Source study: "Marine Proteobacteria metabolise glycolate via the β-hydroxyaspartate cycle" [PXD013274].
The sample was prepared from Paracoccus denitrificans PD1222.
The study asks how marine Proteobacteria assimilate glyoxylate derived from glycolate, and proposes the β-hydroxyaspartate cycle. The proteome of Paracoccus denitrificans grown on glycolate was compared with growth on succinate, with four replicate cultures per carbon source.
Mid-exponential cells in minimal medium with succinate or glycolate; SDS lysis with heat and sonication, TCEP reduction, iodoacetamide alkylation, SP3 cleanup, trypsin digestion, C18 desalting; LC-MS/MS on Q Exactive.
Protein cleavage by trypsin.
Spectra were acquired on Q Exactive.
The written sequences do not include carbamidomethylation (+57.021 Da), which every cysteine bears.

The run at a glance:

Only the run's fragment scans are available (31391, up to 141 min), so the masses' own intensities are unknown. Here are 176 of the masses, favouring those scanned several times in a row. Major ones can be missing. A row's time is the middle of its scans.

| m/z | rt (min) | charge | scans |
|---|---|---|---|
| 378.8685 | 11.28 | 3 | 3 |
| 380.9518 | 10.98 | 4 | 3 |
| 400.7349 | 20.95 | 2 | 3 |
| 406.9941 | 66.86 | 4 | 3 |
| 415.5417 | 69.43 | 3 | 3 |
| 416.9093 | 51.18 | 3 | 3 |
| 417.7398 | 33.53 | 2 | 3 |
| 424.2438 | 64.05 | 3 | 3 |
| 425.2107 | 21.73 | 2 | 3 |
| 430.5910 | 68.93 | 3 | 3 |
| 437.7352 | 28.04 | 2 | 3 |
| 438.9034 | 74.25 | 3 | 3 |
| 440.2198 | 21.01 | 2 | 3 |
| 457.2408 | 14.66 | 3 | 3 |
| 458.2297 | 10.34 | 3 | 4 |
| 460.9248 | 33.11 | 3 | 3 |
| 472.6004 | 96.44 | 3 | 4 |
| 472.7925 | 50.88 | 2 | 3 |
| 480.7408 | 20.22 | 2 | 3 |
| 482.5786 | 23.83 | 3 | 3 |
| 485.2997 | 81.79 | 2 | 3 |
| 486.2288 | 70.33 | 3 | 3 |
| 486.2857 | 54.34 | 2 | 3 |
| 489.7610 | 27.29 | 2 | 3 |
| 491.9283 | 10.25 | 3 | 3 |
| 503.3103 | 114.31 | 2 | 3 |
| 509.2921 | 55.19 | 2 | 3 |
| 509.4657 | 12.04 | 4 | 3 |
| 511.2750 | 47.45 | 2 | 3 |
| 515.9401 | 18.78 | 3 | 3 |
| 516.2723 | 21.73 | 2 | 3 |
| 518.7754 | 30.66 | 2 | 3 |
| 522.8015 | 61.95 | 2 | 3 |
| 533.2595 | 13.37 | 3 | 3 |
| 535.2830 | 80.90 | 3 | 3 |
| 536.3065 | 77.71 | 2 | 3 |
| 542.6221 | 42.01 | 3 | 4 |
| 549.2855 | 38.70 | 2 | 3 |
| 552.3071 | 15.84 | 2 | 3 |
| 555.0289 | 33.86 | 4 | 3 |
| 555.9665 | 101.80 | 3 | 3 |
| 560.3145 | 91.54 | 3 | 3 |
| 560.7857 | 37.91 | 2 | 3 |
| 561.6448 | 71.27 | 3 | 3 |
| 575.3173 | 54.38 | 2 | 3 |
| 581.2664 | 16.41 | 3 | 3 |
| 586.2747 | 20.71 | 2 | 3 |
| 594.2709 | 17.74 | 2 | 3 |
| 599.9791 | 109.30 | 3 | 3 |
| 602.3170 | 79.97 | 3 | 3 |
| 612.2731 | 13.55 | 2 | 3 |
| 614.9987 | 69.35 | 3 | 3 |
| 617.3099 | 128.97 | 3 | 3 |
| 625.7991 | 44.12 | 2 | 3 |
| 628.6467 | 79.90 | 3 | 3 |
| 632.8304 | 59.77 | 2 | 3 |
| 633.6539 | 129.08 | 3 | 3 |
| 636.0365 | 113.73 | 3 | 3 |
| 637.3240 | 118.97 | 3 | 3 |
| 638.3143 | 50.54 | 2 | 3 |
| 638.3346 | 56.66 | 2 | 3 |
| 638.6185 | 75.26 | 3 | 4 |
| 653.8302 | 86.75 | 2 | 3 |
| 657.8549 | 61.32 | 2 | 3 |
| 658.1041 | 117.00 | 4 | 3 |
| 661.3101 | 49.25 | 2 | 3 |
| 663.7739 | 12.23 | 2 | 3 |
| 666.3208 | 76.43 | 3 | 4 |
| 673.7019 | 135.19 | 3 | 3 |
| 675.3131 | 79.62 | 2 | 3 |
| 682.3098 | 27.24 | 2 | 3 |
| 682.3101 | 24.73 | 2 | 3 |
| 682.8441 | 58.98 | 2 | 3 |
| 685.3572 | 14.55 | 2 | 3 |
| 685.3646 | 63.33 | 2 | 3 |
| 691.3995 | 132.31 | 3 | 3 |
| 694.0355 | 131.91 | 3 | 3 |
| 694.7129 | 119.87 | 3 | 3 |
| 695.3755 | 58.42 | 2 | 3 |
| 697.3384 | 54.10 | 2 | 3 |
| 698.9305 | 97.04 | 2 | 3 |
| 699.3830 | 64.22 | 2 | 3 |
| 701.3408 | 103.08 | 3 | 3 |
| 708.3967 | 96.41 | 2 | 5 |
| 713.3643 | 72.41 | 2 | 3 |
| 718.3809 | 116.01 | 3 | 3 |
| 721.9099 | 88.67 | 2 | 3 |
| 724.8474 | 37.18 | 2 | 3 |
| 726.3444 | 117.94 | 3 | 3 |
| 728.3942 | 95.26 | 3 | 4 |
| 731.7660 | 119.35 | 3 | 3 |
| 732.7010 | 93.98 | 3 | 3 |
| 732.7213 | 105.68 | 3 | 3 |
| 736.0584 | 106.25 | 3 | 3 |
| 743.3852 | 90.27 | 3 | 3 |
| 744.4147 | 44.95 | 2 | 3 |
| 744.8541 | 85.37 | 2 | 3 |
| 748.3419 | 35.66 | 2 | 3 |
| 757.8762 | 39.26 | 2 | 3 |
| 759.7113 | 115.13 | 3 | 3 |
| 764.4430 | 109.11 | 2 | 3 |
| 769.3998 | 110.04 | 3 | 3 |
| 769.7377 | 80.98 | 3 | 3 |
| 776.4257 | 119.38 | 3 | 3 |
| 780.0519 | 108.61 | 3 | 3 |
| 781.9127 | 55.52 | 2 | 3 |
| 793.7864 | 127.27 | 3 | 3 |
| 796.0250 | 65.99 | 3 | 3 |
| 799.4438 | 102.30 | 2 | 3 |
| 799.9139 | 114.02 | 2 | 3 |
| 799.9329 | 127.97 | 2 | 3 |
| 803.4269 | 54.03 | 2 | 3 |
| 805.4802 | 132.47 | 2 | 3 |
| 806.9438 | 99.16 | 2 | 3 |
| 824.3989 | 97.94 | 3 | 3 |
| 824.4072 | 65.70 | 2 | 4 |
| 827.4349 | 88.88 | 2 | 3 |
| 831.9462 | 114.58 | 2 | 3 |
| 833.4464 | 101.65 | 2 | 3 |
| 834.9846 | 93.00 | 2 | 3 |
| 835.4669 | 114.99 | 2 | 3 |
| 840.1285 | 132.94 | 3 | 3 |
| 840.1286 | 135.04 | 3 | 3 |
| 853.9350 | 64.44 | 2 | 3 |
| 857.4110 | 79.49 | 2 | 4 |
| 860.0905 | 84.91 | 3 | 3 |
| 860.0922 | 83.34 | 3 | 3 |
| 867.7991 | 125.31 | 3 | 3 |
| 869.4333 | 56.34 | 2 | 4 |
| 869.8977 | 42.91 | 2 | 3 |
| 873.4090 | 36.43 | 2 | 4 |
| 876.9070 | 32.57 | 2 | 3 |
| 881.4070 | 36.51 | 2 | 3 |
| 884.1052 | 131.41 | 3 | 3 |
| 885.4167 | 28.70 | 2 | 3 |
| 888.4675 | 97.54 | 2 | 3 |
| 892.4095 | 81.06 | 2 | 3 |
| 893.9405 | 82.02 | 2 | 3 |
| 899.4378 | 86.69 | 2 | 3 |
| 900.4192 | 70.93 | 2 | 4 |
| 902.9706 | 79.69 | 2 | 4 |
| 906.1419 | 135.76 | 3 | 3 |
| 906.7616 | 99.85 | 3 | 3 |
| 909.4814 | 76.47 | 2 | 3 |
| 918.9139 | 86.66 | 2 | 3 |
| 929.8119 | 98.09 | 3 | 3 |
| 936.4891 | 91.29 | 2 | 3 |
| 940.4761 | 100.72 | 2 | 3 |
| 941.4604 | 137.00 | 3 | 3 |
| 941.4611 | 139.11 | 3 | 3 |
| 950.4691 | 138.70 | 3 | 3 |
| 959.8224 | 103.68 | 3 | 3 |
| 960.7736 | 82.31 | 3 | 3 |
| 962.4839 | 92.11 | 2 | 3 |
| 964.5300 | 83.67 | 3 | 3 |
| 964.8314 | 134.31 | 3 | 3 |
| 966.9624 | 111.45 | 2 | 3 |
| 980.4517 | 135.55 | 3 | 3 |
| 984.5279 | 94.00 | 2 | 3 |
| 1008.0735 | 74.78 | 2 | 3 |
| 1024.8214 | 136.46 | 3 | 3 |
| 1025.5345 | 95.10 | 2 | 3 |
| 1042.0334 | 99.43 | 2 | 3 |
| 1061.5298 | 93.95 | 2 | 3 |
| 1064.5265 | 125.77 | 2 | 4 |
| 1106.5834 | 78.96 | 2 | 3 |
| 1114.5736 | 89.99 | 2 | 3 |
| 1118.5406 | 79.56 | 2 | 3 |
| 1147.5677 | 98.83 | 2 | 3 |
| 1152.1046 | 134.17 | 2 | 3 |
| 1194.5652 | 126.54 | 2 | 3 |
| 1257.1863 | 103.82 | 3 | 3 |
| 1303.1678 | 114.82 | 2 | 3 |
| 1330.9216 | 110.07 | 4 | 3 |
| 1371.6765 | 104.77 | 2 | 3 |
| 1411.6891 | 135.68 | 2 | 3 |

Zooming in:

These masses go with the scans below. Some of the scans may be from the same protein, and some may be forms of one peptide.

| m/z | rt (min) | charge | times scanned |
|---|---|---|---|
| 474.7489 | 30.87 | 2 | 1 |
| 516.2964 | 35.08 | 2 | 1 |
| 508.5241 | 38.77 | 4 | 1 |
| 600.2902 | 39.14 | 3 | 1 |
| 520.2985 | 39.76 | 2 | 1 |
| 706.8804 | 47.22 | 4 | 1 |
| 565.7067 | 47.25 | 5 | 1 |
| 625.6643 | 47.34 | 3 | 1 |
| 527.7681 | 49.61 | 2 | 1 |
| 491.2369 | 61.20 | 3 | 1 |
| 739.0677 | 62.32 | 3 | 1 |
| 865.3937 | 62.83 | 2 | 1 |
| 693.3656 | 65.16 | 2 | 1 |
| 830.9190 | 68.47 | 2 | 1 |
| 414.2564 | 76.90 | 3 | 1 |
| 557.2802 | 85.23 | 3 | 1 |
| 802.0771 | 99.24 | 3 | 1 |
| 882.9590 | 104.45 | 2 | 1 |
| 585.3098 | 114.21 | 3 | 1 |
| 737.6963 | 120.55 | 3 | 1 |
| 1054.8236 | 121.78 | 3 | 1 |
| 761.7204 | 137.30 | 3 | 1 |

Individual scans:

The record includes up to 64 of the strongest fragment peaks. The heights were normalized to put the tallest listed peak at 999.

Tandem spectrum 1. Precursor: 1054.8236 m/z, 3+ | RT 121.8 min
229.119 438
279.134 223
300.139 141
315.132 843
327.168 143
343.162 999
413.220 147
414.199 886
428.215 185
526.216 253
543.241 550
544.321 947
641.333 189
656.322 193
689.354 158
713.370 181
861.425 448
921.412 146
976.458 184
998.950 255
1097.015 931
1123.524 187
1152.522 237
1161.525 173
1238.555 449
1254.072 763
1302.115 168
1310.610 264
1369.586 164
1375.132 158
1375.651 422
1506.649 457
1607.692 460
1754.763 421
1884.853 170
Matches:
1. DINAELGQEPVIEFTHMDFDMADGGAALR	99%
Identified fragments:
343.16 → b3
544.32 → y6
1097.02 → y20++
414.20 → b4
315.13 → internal NAE
1254.07 → y23++
543.24 → b5
1607.69 → y15
1506.65 → y14
1238.56 → y12
861.43 → y9
229.12 → b2
1754.76 → y16
1310.61 → y24++
998.95 → y18++
526.22 → b5-NH3
1152.52 → y21-H2O++
656.32 → b6
641.33 → y7-H2O
1123.52 → y11
428.22 → internal INAE
976.46 → y10
1161.53 → y21++
1302.12 → y24-NH3++
1369.59 → y13
1375.13 → y25++

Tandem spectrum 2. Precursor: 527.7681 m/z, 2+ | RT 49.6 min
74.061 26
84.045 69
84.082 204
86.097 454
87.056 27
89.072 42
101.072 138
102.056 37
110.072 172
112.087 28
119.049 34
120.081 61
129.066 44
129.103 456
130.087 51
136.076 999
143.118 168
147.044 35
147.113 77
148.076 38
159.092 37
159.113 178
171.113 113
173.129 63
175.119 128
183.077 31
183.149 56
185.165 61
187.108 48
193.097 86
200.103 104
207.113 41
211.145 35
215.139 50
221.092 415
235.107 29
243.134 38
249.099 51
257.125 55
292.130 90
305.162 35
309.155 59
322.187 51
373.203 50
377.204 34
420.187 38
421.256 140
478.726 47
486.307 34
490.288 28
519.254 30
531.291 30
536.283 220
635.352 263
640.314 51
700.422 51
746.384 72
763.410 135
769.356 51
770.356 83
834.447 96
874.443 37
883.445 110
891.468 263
Matches:
1. YGAQVDVFR	99%
Identified fragments:
136.08 → imm Y
221.09 → b2
635.35 → y5
891.47 → y8
536.28 → y4
421.26 → y3
101.07 → imm Q
763.41 → y6
175.12 → y1
200.10 → internal AQ
834.45 → y7
292.13 → b3
193.10 → a2
746.38 → y6-NH3
84.05 → imm Q-NH3
120.08 → imm F
257.13 → internal GAQ
322.19 → y2
373.20 → y6-H2O++
129.07 → internal GA
420.19 → b4
874.44 → y8-NH3
305.16 → y2-NH3
519.25 → b5
112.09 → imm R-NH3

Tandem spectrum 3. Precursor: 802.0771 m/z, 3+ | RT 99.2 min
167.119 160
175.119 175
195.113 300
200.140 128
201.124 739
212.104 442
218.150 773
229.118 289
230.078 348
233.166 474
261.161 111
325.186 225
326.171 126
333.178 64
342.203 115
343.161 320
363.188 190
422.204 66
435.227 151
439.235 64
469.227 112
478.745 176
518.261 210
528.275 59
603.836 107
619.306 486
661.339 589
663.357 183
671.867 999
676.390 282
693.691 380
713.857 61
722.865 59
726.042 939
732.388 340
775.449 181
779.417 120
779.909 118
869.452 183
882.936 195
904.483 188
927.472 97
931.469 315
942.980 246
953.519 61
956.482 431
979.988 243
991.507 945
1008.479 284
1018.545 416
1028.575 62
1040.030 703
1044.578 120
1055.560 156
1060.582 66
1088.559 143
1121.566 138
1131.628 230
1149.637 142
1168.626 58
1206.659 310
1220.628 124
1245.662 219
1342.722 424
Matches:
1. DLPPPPATTSMGALVSHITGGADAK	99%
Identified fragments:
991.51 → y21++
726.04 → y23+++
218.15 → y2
201.12 → a2
1040.03 → y22++
619.31 → y7
956.48 → y10
693.69 → y22+++
732.39 → y8
229.12 → b2
942.98 → y20++
518.26 → y6
869.45 → y9
478.75 → y10++
1055.56 → y11
435.23 → y9++
1088.56 → y23++
200.14 → y2-H2O
326.17 → b3
333.18 → y3
528.28 → y11++
1168.63 → y12
Likely interfering peptide: NDIEVVAINDLGPVETNAHLLR [z=3] - y1 175.12, b2 230.08, b3 343.16, y8 953.52, y10 1149.64, y11 1206.66

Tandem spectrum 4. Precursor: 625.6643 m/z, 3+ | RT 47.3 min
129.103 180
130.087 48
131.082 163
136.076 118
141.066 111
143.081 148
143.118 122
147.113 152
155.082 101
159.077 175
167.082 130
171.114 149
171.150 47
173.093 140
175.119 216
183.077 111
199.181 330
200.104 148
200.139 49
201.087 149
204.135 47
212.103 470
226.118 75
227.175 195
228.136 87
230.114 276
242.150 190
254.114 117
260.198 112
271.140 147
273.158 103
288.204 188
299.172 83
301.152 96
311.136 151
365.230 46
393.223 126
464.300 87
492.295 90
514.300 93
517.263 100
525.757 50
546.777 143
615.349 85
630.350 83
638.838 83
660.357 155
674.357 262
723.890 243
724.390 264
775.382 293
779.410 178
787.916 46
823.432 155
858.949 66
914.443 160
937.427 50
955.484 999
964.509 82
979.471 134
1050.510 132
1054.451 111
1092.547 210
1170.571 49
Matches:
1. ASAAQVAALHPNETPELR	99%
Identified fragments:
955.48 → y8
212.10 → b3-H2O
230.11 → b3
724.39 → y13++ 13C
674.36 → y12++
723.89 → y13++
175.12 → y1
1092.55 → y9
242.15 → internal VAA
288.20 → y2
779.41 → y14-NH3++
159.08 → b2
131.08 → a2
823.43 → y15++
171.11 → internal VA
143.08 → internal AA
200.10 → internal AQ
271.14 → internal AAQ
546.78 → y9++
393.22 → internal AALH
143.12 → internal VA-CO
141.07 → b2-H2O
273.16 → a4
301.15 → b4
514.30 → y4
228.14 → internal QV
615.35 → y5
299.17 → y5-H2O++
638.84 → y11++
200.14 → internal QV-CO
787.92 → y14++

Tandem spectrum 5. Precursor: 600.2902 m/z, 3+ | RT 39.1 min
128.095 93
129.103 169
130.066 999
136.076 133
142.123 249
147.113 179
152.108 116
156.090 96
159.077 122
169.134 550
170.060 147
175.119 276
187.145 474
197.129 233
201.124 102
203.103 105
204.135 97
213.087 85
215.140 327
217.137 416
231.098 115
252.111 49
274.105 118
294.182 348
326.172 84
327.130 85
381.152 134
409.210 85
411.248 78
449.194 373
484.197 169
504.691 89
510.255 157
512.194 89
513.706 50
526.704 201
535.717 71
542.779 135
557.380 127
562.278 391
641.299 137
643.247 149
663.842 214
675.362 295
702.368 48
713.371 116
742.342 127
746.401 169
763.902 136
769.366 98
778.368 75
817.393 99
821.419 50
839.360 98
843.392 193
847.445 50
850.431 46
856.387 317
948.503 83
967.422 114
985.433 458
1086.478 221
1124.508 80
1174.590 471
Matches:
1. IMENHPETTALICNR	99%
Identified fragments:
1174.59 → y10
217.14 → a2
562.28 → y4
449.19 → y3
675.36 → y5
175.12 → y1
843.39 → y14++
746.40 → y6
381.15 → internal ENH
769.37 → y13-NH3++
512.19 → internal MENH
948.50 → y8
1124.51 → b10
847.45 → y7
Likely interfering peptide: DFHENPELDYQVHR [z=3] - y3 411.25, b5 643.25, y5 702.37, y6 817.39

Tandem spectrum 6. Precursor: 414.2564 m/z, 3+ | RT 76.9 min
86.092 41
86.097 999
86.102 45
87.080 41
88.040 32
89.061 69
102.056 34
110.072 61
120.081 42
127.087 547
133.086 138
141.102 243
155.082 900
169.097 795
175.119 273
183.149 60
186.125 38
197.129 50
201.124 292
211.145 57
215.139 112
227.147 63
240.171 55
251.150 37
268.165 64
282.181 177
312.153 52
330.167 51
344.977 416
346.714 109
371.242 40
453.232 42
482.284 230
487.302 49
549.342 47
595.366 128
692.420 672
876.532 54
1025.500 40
Matches:
1. GPLPALPLGIHR	99%
Identified fragments:
86.10 → imm L/I
155.08 → b2
169.10 → internal PA
692.42 → y6
127.09 → a2
175.12 → y1
141.10 → internal PA-CO
482.28 → y4
282.18 → internal LPA
595.37 → y5
346.71 → y6++
268.17 → b3
110.07 → imm H
183.15 → internal PL-CO
211.15 → internal PL
240.17 → a3
876.53 → y8
487.30 → y9++
549.34 → b6
251.15 → internal IH

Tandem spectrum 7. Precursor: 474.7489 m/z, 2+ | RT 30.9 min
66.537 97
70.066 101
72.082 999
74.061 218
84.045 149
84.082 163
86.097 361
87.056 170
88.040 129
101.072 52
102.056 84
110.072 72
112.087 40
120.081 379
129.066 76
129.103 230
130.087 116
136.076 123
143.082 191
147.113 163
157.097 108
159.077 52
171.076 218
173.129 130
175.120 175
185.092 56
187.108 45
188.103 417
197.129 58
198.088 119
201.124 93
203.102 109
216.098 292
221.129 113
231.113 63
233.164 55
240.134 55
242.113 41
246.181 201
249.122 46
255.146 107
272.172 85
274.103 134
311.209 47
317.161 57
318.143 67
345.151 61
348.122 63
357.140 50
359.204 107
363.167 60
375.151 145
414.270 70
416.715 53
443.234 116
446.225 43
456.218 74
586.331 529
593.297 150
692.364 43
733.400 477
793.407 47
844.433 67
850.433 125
Matches:
1. NTFLNSPR	99%
Identified fragments:
586.33 → y5
733.40 → y6
188.10 → a2
120.08 → imm F
86.10 → imm L/I
216.10 → b2
74.06 → imm T
175.12 → y1
87.06 → a1
198.09 → b2-H2O
359.20 → y3
255.15 → y2-NH3
70.07 → imm P
272.17 → y2
456.22 → y4-NH3
363.17 → b3
112.09 → imm R-NH3

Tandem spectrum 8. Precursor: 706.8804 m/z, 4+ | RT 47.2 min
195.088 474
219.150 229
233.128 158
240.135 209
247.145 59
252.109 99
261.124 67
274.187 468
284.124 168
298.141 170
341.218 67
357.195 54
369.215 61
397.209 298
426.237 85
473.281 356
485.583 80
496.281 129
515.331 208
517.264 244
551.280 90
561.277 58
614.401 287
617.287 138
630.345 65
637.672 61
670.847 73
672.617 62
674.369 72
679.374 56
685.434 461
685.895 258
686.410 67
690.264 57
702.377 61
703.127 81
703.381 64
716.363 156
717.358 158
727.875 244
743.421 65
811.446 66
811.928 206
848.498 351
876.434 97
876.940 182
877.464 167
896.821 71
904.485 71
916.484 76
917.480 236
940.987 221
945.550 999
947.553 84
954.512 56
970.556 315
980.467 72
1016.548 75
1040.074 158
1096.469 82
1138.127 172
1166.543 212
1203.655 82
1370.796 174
Matches:
1. HGPMKPVGLTNAHNPAEKPYAVVQLR	99%
Identified fragments:
945.55 → y8
195.09 → b2
685.43 → y6
473.28 → y8++
848.50 → y7
614.40 → y5
685.90 → y12++
727.88 → b14++
515.33 → y4
811.93 → b16++
876.94 → b17++ 13C
1370.80 → y12
298.14 → internal PAE
877.46 → y24+++
233.13 → internal PY-CO
252.11 → internal HN
876.43 → b17++
551.28 → b5
426.24 → internal PAEK
485.58 → b14+++
670.85 → b13++
674.37 → y18+++
341.22 → internal VQL
261.12 → internal PY
811.45 → y14++
672.62 → y25++++
702.38 → p-H2O++++
954.51 → y17++
357.20 → internal PMK

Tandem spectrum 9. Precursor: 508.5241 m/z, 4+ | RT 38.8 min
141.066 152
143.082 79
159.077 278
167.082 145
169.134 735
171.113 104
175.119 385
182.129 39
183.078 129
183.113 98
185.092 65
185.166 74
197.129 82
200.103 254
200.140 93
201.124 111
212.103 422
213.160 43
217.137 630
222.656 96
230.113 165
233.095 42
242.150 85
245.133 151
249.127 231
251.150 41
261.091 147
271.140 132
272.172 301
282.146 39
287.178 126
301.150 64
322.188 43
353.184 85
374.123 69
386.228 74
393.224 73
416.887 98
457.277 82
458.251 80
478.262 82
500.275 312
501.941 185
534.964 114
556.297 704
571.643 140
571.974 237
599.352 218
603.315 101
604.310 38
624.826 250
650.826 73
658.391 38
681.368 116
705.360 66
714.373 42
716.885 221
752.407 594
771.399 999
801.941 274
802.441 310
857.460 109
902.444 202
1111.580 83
Compared with scan 4, this peptide measures about 156.10 Da heavier. Shared peaks include scan 4's b2, b3, b4 and y1. Moved by the same mass, divided by the ion's charge: that scan's y8 to 1111.58 (y9 here), y9++ to 624.83 (y10++ here), y11++ to 716.89 (y12++ here), y12++ to 752.41 (y13++ here), y13++ to 801.94 (y14++ here).
Matches:
1. ASAAQVAALHPNETPELRR	99%
Identified fragments:
556.30 → y9++
752.41 → y13++
212.10 → b3-H2O
175.12 → y1
500.28 → b11-H2O++
802.44 → y14++ 13C
159.08 → b2
801.94 → y14++
200.10 → internal AQ
624.83 → y10++
716.89 → y12++
501.94 → y13+++
230.11 → b3
141.07 → b2-H2O
271.14 → internal AAQ
287.18 → y4++
681.37 → y11++
534.96 → y14+++
857.46 → y15-NH3++
171.11 → internal VA
416.89 → y10+++
222.66 → y3++
242.15 → internal VAA
1111.58 → y9
478.26 → y12+++
143.08 → internal AA
386.23 → y6++
393.22 → internal AALH
301.15 → b4
322.19 → internal ALH
251.15 → internal LH

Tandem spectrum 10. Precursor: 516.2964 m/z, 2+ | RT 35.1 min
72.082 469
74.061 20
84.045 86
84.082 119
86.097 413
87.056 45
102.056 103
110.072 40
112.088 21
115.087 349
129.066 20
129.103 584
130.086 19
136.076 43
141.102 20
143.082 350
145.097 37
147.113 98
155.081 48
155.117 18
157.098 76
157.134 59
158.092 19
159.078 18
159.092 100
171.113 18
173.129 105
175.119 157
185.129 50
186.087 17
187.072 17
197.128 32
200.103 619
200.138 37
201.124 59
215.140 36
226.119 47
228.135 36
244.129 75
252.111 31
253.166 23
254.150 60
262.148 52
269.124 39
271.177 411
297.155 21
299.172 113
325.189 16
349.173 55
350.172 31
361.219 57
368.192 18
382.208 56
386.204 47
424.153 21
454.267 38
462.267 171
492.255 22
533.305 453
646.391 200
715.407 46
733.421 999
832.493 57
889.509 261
Matches:
1. AAGVSIATVSR	99%
Identified fragments:
733.42 → y7
200.10 → b3
129.10 → internal GV-CO
72.08 → imm V
533.31 → y5
86.10 → imm L/I
271.18 → a4
143.08 → b2
115.09 → a2
889.51 → y9
646.39 → y6
462.27 → y4
175.12 → y1
299.17 → b4
173.13 → internal SI-CO
157.10 → internal GV
244.13 → internal GVS
157.13 → internal IA-CO
201.12 → internal SI
361.22 → y3
832.49 → y8
262.15 → y2
185.13 → internal IA
226.12 → internal GVS-H2O
386.20 → b5
715.41 → y7-H2O
228.14 → internal AGV
112.09 → imm R-NH3
74.06 → imm T
129.07 → internal AG
158.09 → y1-NH3
368.19 → b5-H2O

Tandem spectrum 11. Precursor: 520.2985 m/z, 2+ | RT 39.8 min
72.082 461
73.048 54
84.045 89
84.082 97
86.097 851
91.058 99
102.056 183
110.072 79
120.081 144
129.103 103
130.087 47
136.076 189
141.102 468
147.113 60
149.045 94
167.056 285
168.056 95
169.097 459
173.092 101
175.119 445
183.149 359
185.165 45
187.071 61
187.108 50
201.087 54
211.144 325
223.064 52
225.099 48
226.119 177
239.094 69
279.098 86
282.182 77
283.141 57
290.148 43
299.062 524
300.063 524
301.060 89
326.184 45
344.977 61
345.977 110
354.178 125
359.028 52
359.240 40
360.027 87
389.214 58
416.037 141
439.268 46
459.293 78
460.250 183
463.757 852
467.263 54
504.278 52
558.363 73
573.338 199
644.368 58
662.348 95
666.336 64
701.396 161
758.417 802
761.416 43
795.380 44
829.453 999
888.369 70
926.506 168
Matches:
1. LPAGGALAVDR	99%
Identified fragments:
829.45 → y9
463.76 → y10++
86.10 → imm L/I
758.42 → y8
141.10 → internal PA-CO
72.08 → imm V
169.10 → internal PA
175.12 → y1
183.15 → a2
211.14 → b2
573.34 → y5
460.25 → y4
226.12 → internal PAG
926.51 → y10
701.40 → y7
354.18 → internal PAGGA
282.18 → b3
389.21 → y3
644.37 → y6
283.14 → internal PAGG
467.26 → b6
439.27 → a6
290.15 → y2

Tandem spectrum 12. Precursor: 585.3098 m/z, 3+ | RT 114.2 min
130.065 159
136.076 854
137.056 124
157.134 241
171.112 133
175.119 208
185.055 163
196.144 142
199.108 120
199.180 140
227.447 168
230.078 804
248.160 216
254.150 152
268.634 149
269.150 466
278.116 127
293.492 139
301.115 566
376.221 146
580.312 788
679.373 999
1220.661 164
Matches:
1. DNALGTLYNIVGFQTK	90%
Identified fragments:
679.37 → y6
136.08 → imm Y
230.08 → b2
580.31 → y5
301.12 → b3
248.16 → y2
376.22 → y3
171.11 → internal LG
278.12 → internal YN

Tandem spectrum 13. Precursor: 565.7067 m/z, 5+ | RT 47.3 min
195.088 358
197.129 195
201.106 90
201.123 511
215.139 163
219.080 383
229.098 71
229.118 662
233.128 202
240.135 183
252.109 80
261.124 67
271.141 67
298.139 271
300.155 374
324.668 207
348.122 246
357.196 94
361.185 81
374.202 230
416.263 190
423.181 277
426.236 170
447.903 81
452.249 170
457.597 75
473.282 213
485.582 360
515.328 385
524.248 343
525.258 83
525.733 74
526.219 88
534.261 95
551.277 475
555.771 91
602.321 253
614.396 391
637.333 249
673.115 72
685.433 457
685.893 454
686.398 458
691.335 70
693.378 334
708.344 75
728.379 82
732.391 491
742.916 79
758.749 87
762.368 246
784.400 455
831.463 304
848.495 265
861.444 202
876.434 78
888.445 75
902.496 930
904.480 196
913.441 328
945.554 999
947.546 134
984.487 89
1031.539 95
The same neutral mass as scan 8, in a different charge state and at about the same time. Recurring here: scan 8's b17++, y4, y5, y6, y7, y8, y8++ and y12++.
Matches:
1. HGPMKPVGLTNAHNPAEKPYAVVQLR	99%
Identified fragments:
945.55 → y8
551.28 → b5
686.40 → y12++ 13C
685.43 → y6
685.89 → y12++
614.40 → y5
515.33 → y4
485.58 → b14+++
195.09 → b2
693.38 → y19+++
831.46 → y7-NH3
423.18 → b4
298.14 → internal PAE
848.50 → y7
602.32 → b12++
374.20 → b7++
473.28 → y8++
324.67 → b6++
233.13 → internal PY-CO
197.13 → internal PV
416.26 → y3
426.24 → internal PAEK
215.14 → internal LT
357.20 → internal PMK
201.11 → internal PM-CO
758.75 → y21+++
252.11 → internal HN
742.92 → y13++
876.43 → b17++
457.60 → y12+++
229.10 → internal PM
261.12 → internal PY
Likely interfering peptide: M(ox)AEFIYGER [z=2] - b2 219.08, b3 348.12, y3 361.19, y4 524.25, y5 637.33, y6 784.40, y7 913.44

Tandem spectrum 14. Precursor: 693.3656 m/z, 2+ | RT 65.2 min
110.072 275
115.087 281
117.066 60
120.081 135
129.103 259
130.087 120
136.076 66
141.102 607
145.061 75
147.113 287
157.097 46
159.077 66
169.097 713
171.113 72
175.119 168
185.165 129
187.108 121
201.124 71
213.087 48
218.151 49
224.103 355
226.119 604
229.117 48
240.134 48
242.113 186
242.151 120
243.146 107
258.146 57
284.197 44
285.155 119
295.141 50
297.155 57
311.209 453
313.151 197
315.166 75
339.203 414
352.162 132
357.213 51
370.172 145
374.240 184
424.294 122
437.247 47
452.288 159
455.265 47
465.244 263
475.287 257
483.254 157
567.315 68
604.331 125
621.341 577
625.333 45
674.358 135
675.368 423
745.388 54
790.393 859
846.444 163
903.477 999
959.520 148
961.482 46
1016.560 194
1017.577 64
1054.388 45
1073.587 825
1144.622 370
Matches:
1. GSPAGLLDAETNLK	99%
Identified fragments:
903.48 → y8
790.39 → y7
1073.59 → y10
169.10 → internal PA
141.10 → internal PA-CO
226.12 → internal PAG
621.34 → y12++
675.37 → y6
339.20 → internal PAGL
1144.62 → y11
224.10 → b3-H2O
147.11 → y1
465.24 → b6-H2O
129.10 → y1-H2O
475.29 → y4
313.15 → b4
1016.56 → y9
242.11 → b3
374.24 → y3
452.29 → internal PAGLL
483.25 → b6
370.17 → b5
352.16 → b5-H2O
604.33 → y5
242.15 → internal AGL
130.09 → y1-NH3
285.16 → a4
145.06 → b2
171.11 → internal GL
201.12 → internal LD-CO
567.32 → internal PAGLLD
117.07 → a2
357.21 → y3-NH3
295.14 → b4-H2O
229.12 → internal LD
455.27 → a6
284.20 → internal GLL

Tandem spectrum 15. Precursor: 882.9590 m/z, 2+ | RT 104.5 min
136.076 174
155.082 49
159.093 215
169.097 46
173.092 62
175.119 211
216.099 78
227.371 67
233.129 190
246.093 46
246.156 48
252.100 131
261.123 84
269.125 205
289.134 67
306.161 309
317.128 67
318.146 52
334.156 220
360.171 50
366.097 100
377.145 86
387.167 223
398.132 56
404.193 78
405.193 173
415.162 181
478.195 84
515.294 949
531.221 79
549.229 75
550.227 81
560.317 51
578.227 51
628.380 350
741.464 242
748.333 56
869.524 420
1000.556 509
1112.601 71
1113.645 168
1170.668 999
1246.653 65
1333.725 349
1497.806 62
Matches:
1. NGPYYGLMQILPATAR	99%
Identified fragments:
1170.67 → y11
515.29 → y5
1000.56 → y9
869.52 → y8
628.38 → y6
1333.73 → y12
741.46 → y7
175.12 → y1
269.13 → b3
233.13 → internal PY-CO
415.16 → b4-NH3
136.08 → imm Y
1113.65 → y10
252.10 → b3-NH3
261.12 → internal PY
173.09 → internal AT
748.33 → b7-NH3
318.15 → internal GPY
578.23 → b5-NH3
155.08 → internal GP
246.16 → y2
169.10 → internal PA

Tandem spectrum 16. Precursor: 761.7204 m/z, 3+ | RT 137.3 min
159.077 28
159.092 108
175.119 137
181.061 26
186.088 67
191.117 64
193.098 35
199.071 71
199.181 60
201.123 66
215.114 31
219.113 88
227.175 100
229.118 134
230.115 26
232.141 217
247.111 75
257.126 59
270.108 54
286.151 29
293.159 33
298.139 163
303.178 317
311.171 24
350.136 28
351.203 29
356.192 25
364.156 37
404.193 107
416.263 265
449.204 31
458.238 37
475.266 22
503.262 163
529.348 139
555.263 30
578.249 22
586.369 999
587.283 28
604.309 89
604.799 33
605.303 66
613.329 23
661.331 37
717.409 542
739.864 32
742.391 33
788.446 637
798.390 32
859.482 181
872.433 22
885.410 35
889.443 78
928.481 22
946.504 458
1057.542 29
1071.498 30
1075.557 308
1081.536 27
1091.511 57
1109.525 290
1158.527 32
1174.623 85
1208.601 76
Matches:
1. FAGQVTGVEGYVESAAMGLLAGR	99%
Identified fragments:
586.37 → y6
788.45 → y8
717.41 → y7
303.18 → y3
1075.56 → y11
1109.53 → b11
416.26 → y4
232.14 → y2
859.48 → y9
503.26 → b5
529.35 → y5
175.12 → y1
229.12 → internal VE
404.19 → b4
227.18 → internal LL
604.31 → b6
219.11 → b2
1174.62 → y12
889.44 → b9
1208.60 → b12
186.09 → internal GQ
201.12 → internal VT
191.12 → a2
199.18 → internal LL-CO
257.13 → internal AGQ
1091.51 → b11-H2O
661.33 → b7
742.39 → b8-H2O
215.11 → y2-NH3
449.20 → internal VEGY
286.15 → y3-NH3
1057.54 → y11-H2O
159.08 → internal TG
587.28 → b6-NH3
350.14 → internal EGY
1081.54 → a11
230.12 → internal SAA
356.19 → internal AGQV
475.27 → a5

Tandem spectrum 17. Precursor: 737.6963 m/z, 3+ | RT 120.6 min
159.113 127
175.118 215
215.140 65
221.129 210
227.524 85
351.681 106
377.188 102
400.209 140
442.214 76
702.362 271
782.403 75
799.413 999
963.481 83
Matches:
1. TFQPMNVNFGLYPPLDAMR	60%
Identified fragments:
799.41 → y7
702.36 → y6
175.12 → y1
221.13 → a2
400.21 → y7++
351.68 → y6++
377.19 → b3
442.21 → internal PMNV

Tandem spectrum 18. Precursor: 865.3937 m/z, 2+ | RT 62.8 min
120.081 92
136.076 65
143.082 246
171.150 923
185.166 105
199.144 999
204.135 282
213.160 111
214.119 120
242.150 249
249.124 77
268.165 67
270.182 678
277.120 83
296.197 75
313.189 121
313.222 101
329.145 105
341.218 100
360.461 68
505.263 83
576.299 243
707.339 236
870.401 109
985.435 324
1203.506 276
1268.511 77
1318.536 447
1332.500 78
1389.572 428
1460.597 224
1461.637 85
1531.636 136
Matches:
1. VVAAADSMDYMADSVGK	99%
Identified fragments:
199.14 → b2
171.15 → a2
270.18 → b3
1318.54 → y12
1389.57 → y13
985.44 → y9
204.14 → y2
1203.51 → y11
242.15 → internal VAA
143.08 → internal AA
576.30 → y6
707.34 → y7
1460.60 → y14
1531.64 → y15
313.19 → internal VAAA
214.12 → internal AAA
870.40 → y8
329.15 → internal AAAD
313.22 → a4
341.22 → b4
505.26 → y5
136.08 → imm Y

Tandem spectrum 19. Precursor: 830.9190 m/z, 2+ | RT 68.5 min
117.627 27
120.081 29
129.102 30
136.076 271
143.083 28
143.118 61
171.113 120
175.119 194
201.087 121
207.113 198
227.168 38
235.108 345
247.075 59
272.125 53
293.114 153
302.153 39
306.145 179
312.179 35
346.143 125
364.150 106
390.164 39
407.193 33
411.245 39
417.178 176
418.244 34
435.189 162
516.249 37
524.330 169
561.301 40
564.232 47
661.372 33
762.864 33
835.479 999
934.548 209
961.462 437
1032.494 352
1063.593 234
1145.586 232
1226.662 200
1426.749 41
Matches:
1. YAAEYEVPVDLVHR	99%
Identified fragments:
835.48 → y7
235.11 → b2
136.08 → imm Y
1063.59 → y9
934.55 → y8
1226.66 → y10
207.11 → a2
175.12 → y1
306.15 → b3
417.18 → b4-H2O
524.33 → y4
435.19 → b4
293.11 → internal EY
346.14 → internal AEY-H2O
201.09 → internal AE
364.15 → internal AEY
272.13 → internal AAE
411.25 → y3
312.18 → y2
418.24 → y7++
661.37 → internal PVDLVH
407.19 → a4
143.08 → internal AA

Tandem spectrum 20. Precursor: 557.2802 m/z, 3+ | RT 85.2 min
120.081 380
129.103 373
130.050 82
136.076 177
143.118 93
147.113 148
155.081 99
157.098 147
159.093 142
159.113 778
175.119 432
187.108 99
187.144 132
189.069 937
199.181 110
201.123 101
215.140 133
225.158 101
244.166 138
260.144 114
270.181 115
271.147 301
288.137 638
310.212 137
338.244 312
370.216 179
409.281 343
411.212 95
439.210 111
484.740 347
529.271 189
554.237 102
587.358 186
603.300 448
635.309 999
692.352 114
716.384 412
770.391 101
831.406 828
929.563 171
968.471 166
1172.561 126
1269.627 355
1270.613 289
Matches:
1. MGVLPGFHDLGGQWR	99%
Identified fragments:
635.31 → y11++
189.07 → b2
831.41 → y7
288.14 → b3
603.30 → y5
175.12 → y1
716.38 → y6
120.08 → imm F
129.10 → internal GV-CO
1269.63 → y11
484.74 → y8++
968.47 → y8
157.10 → internal GV
159.09 → imm W
310.21 → internal VLP
1172.56 → y10
270.18 → internal GVL
260.14 → a3
439.21 → internal PGFH
554.24 → internal PGFHD
155.08 → internal PG
411.21 → b8-H2O++

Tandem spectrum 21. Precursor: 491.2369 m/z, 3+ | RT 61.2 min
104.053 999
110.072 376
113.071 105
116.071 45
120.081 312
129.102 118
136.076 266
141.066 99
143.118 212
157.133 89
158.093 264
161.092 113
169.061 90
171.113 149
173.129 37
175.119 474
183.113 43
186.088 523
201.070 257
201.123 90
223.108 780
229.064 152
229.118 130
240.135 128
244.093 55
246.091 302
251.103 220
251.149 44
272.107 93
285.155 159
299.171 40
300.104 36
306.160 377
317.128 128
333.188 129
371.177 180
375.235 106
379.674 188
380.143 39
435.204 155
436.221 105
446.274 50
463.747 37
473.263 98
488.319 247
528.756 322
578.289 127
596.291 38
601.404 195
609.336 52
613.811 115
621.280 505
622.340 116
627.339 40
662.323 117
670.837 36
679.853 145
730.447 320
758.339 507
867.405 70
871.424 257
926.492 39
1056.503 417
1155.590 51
Matches:
1. MNAVGQLHWEMR	99%
Identified fragments:
104.05 → imm M
186.09 → internal NA
758.34 → y5
621.28 → y4
175.12 → y1
1056.50 → y8
306.16 → y2
110.07 → imm H
528.76 → y8++
246.09 → b2
158.09 → y1-NH3
871.42 → y6
143.12 → internal AV-CO
379.67 → y5++
285.16 → internal NAV
435.20 → y3
229.06 → b2-NH3
171.11 → internal AV
317.13 → b3
578.29 → y9++
662.32 → y11-NH3++
613.81 → y10++
436.22 → y6++
1155.59 → y9
251.15 → internal LH
299.17 → internal GQL
670.84 → y11++
300.10 → b3-NH3

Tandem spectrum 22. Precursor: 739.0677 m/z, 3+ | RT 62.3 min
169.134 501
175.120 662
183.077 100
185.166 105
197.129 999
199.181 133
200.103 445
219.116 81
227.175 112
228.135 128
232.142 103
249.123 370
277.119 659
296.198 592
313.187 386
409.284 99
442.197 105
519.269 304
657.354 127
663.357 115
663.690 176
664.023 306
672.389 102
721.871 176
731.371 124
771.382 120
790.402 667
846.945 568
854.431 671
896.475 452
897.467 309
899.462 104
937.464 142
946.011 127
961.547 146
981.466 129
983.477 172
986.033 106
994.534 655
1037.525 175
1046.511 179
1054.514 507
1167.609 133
Matches:
1. AGVPVVLHEMRPQVATFAHR	90%
Identified fragments:
790.40 → y13++
175.12 → y1
994.53 → y17++
296.20 → internal VPV
846.95 → y14++
896.48 → y15++
664.02 → y17+++ 13C2
721.87 → y12++
663.69 → y17+++ 13C
228.14 → b3
946.01 → y16++
657.35 → y11++
663.36 → y17+++
986.03 → y17-NH3++
409.28 → internal PVVL

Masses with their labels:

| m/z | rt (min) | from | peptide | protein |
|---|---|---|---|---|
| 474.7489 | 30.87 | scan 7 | NTFLNSPR | trmFO |
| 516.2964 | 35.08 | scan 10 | AAGVSIATVSR | Transcriptional regulator, LacI family (A1B0W3) |
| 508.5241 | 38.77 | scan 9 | ASAAQVAALHPNETPELRR | Lytic transglycosylase, catalytic (A1AZG8) |
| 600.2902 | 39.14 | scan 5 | IMENHPETTALICNR | Transcriptional regulator, LacI family (A1B0W3) |
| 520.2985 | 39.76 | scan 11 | LPAGGALAVDR | trmFO |
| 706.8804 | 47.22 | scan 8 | HGPMKPVGLTNAHNPAEKPYAVVQLR | trmFO |
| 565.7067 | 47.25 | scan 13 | HGPMKPVGLTNAHNPAEKPYAVVQLR | trmFO |
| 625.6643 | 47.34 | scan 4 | ASAAQVAALHPNETPELR | Lytic transglycosylase, catalytic (A1AZG8) |
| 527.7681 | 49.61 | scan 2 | YGAQVDVFR | trmFO |
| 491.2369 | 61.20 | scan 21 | MNAVGQLHWEMR | trmFO |
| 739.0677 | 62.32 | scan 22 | AGVPVVLHEMRPQVATFAHR | trmFO |
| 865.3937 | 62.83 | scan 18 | VVAAADSMDYMADSVGK | Transcriptional regulator, LacI family (A1B0W3) |
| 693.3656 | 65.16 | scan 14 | GSPAGLLDAETNLK | Lytic transglycosylase, catalytic (A1AZG8) |
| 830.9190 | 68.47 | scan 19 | YAAEYEVPVDLVHR | Lytic transglycosylase, catalytic (A1AZG8) |
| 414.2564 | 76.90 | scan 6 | GPLPALPLGIHR | 4-alpha-glucanotransferase (A1BAE4) |
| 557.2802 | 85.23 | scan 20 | MGVLPGFHDLGGQWR | 4-alpha-glucanotransferase (A1BAE4) |
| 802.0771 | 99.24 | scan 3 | DLPPPPATTSMGALVSHITGGADAK | trmFO |
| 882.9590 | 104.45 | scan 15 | NGPYYGLMQILPATAR | Lytic transglycosylase, catalytic (A1AZG8) |
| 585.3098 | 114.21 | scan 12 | DNALGTLYNIVGFQTK | trmFO |
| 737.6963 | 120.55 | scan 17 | TFQPMNVNFGLYPPLDAMR (uncertain) | trmFO, if the peptide is right |
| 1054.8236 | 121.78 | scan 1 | DINAELGQEPVIEFTHMDFDMADGGAALR | Transcriptional regulator, LacI family (A1B0W3) |
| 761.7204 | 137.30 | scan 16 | FAGQVTGVEGYVESAAMGLLAGR | trmFO |

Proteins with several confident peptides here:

- Scans 1, 5, 10 and 18: 4 peptides of Transcriptional regulator, LacI family (Pden_1046, A1B0W3). These scans cover residues 32-42, 58-74, 223-251 and 253-267 of its 357 residues.
- Scans 2, 3, 7, 8, 11, 12, 13, 16, 21 and 22: 9 peptides of Methylenetetrahydrofolate--tRNA-(uracil-5-)-methyltransferase TrmFO (trmFO, A1B9F0). These scans cover residues 23-42, 62-73, 88-98, 247-272, 274-289, 292-300, 319-326, 342-364 and 374-398 of its 446 residues. Scan 17 may belong here too.
- Scans 4, 9, 14, 15 and 19: 5 peptides of Lytic transglycosylase, catalytic (Pden_0550, A1AZG8). These scans cover residues 36-54, 59-72, 86-101 and 107-120 of its 164 residues.
- Scans 6 and 20: 2 peptides of 4-alpha-glucanotransferase (Pden_4424, A1BAE4). These scans cover residues 12-26 and 94-105 of its 611 residues.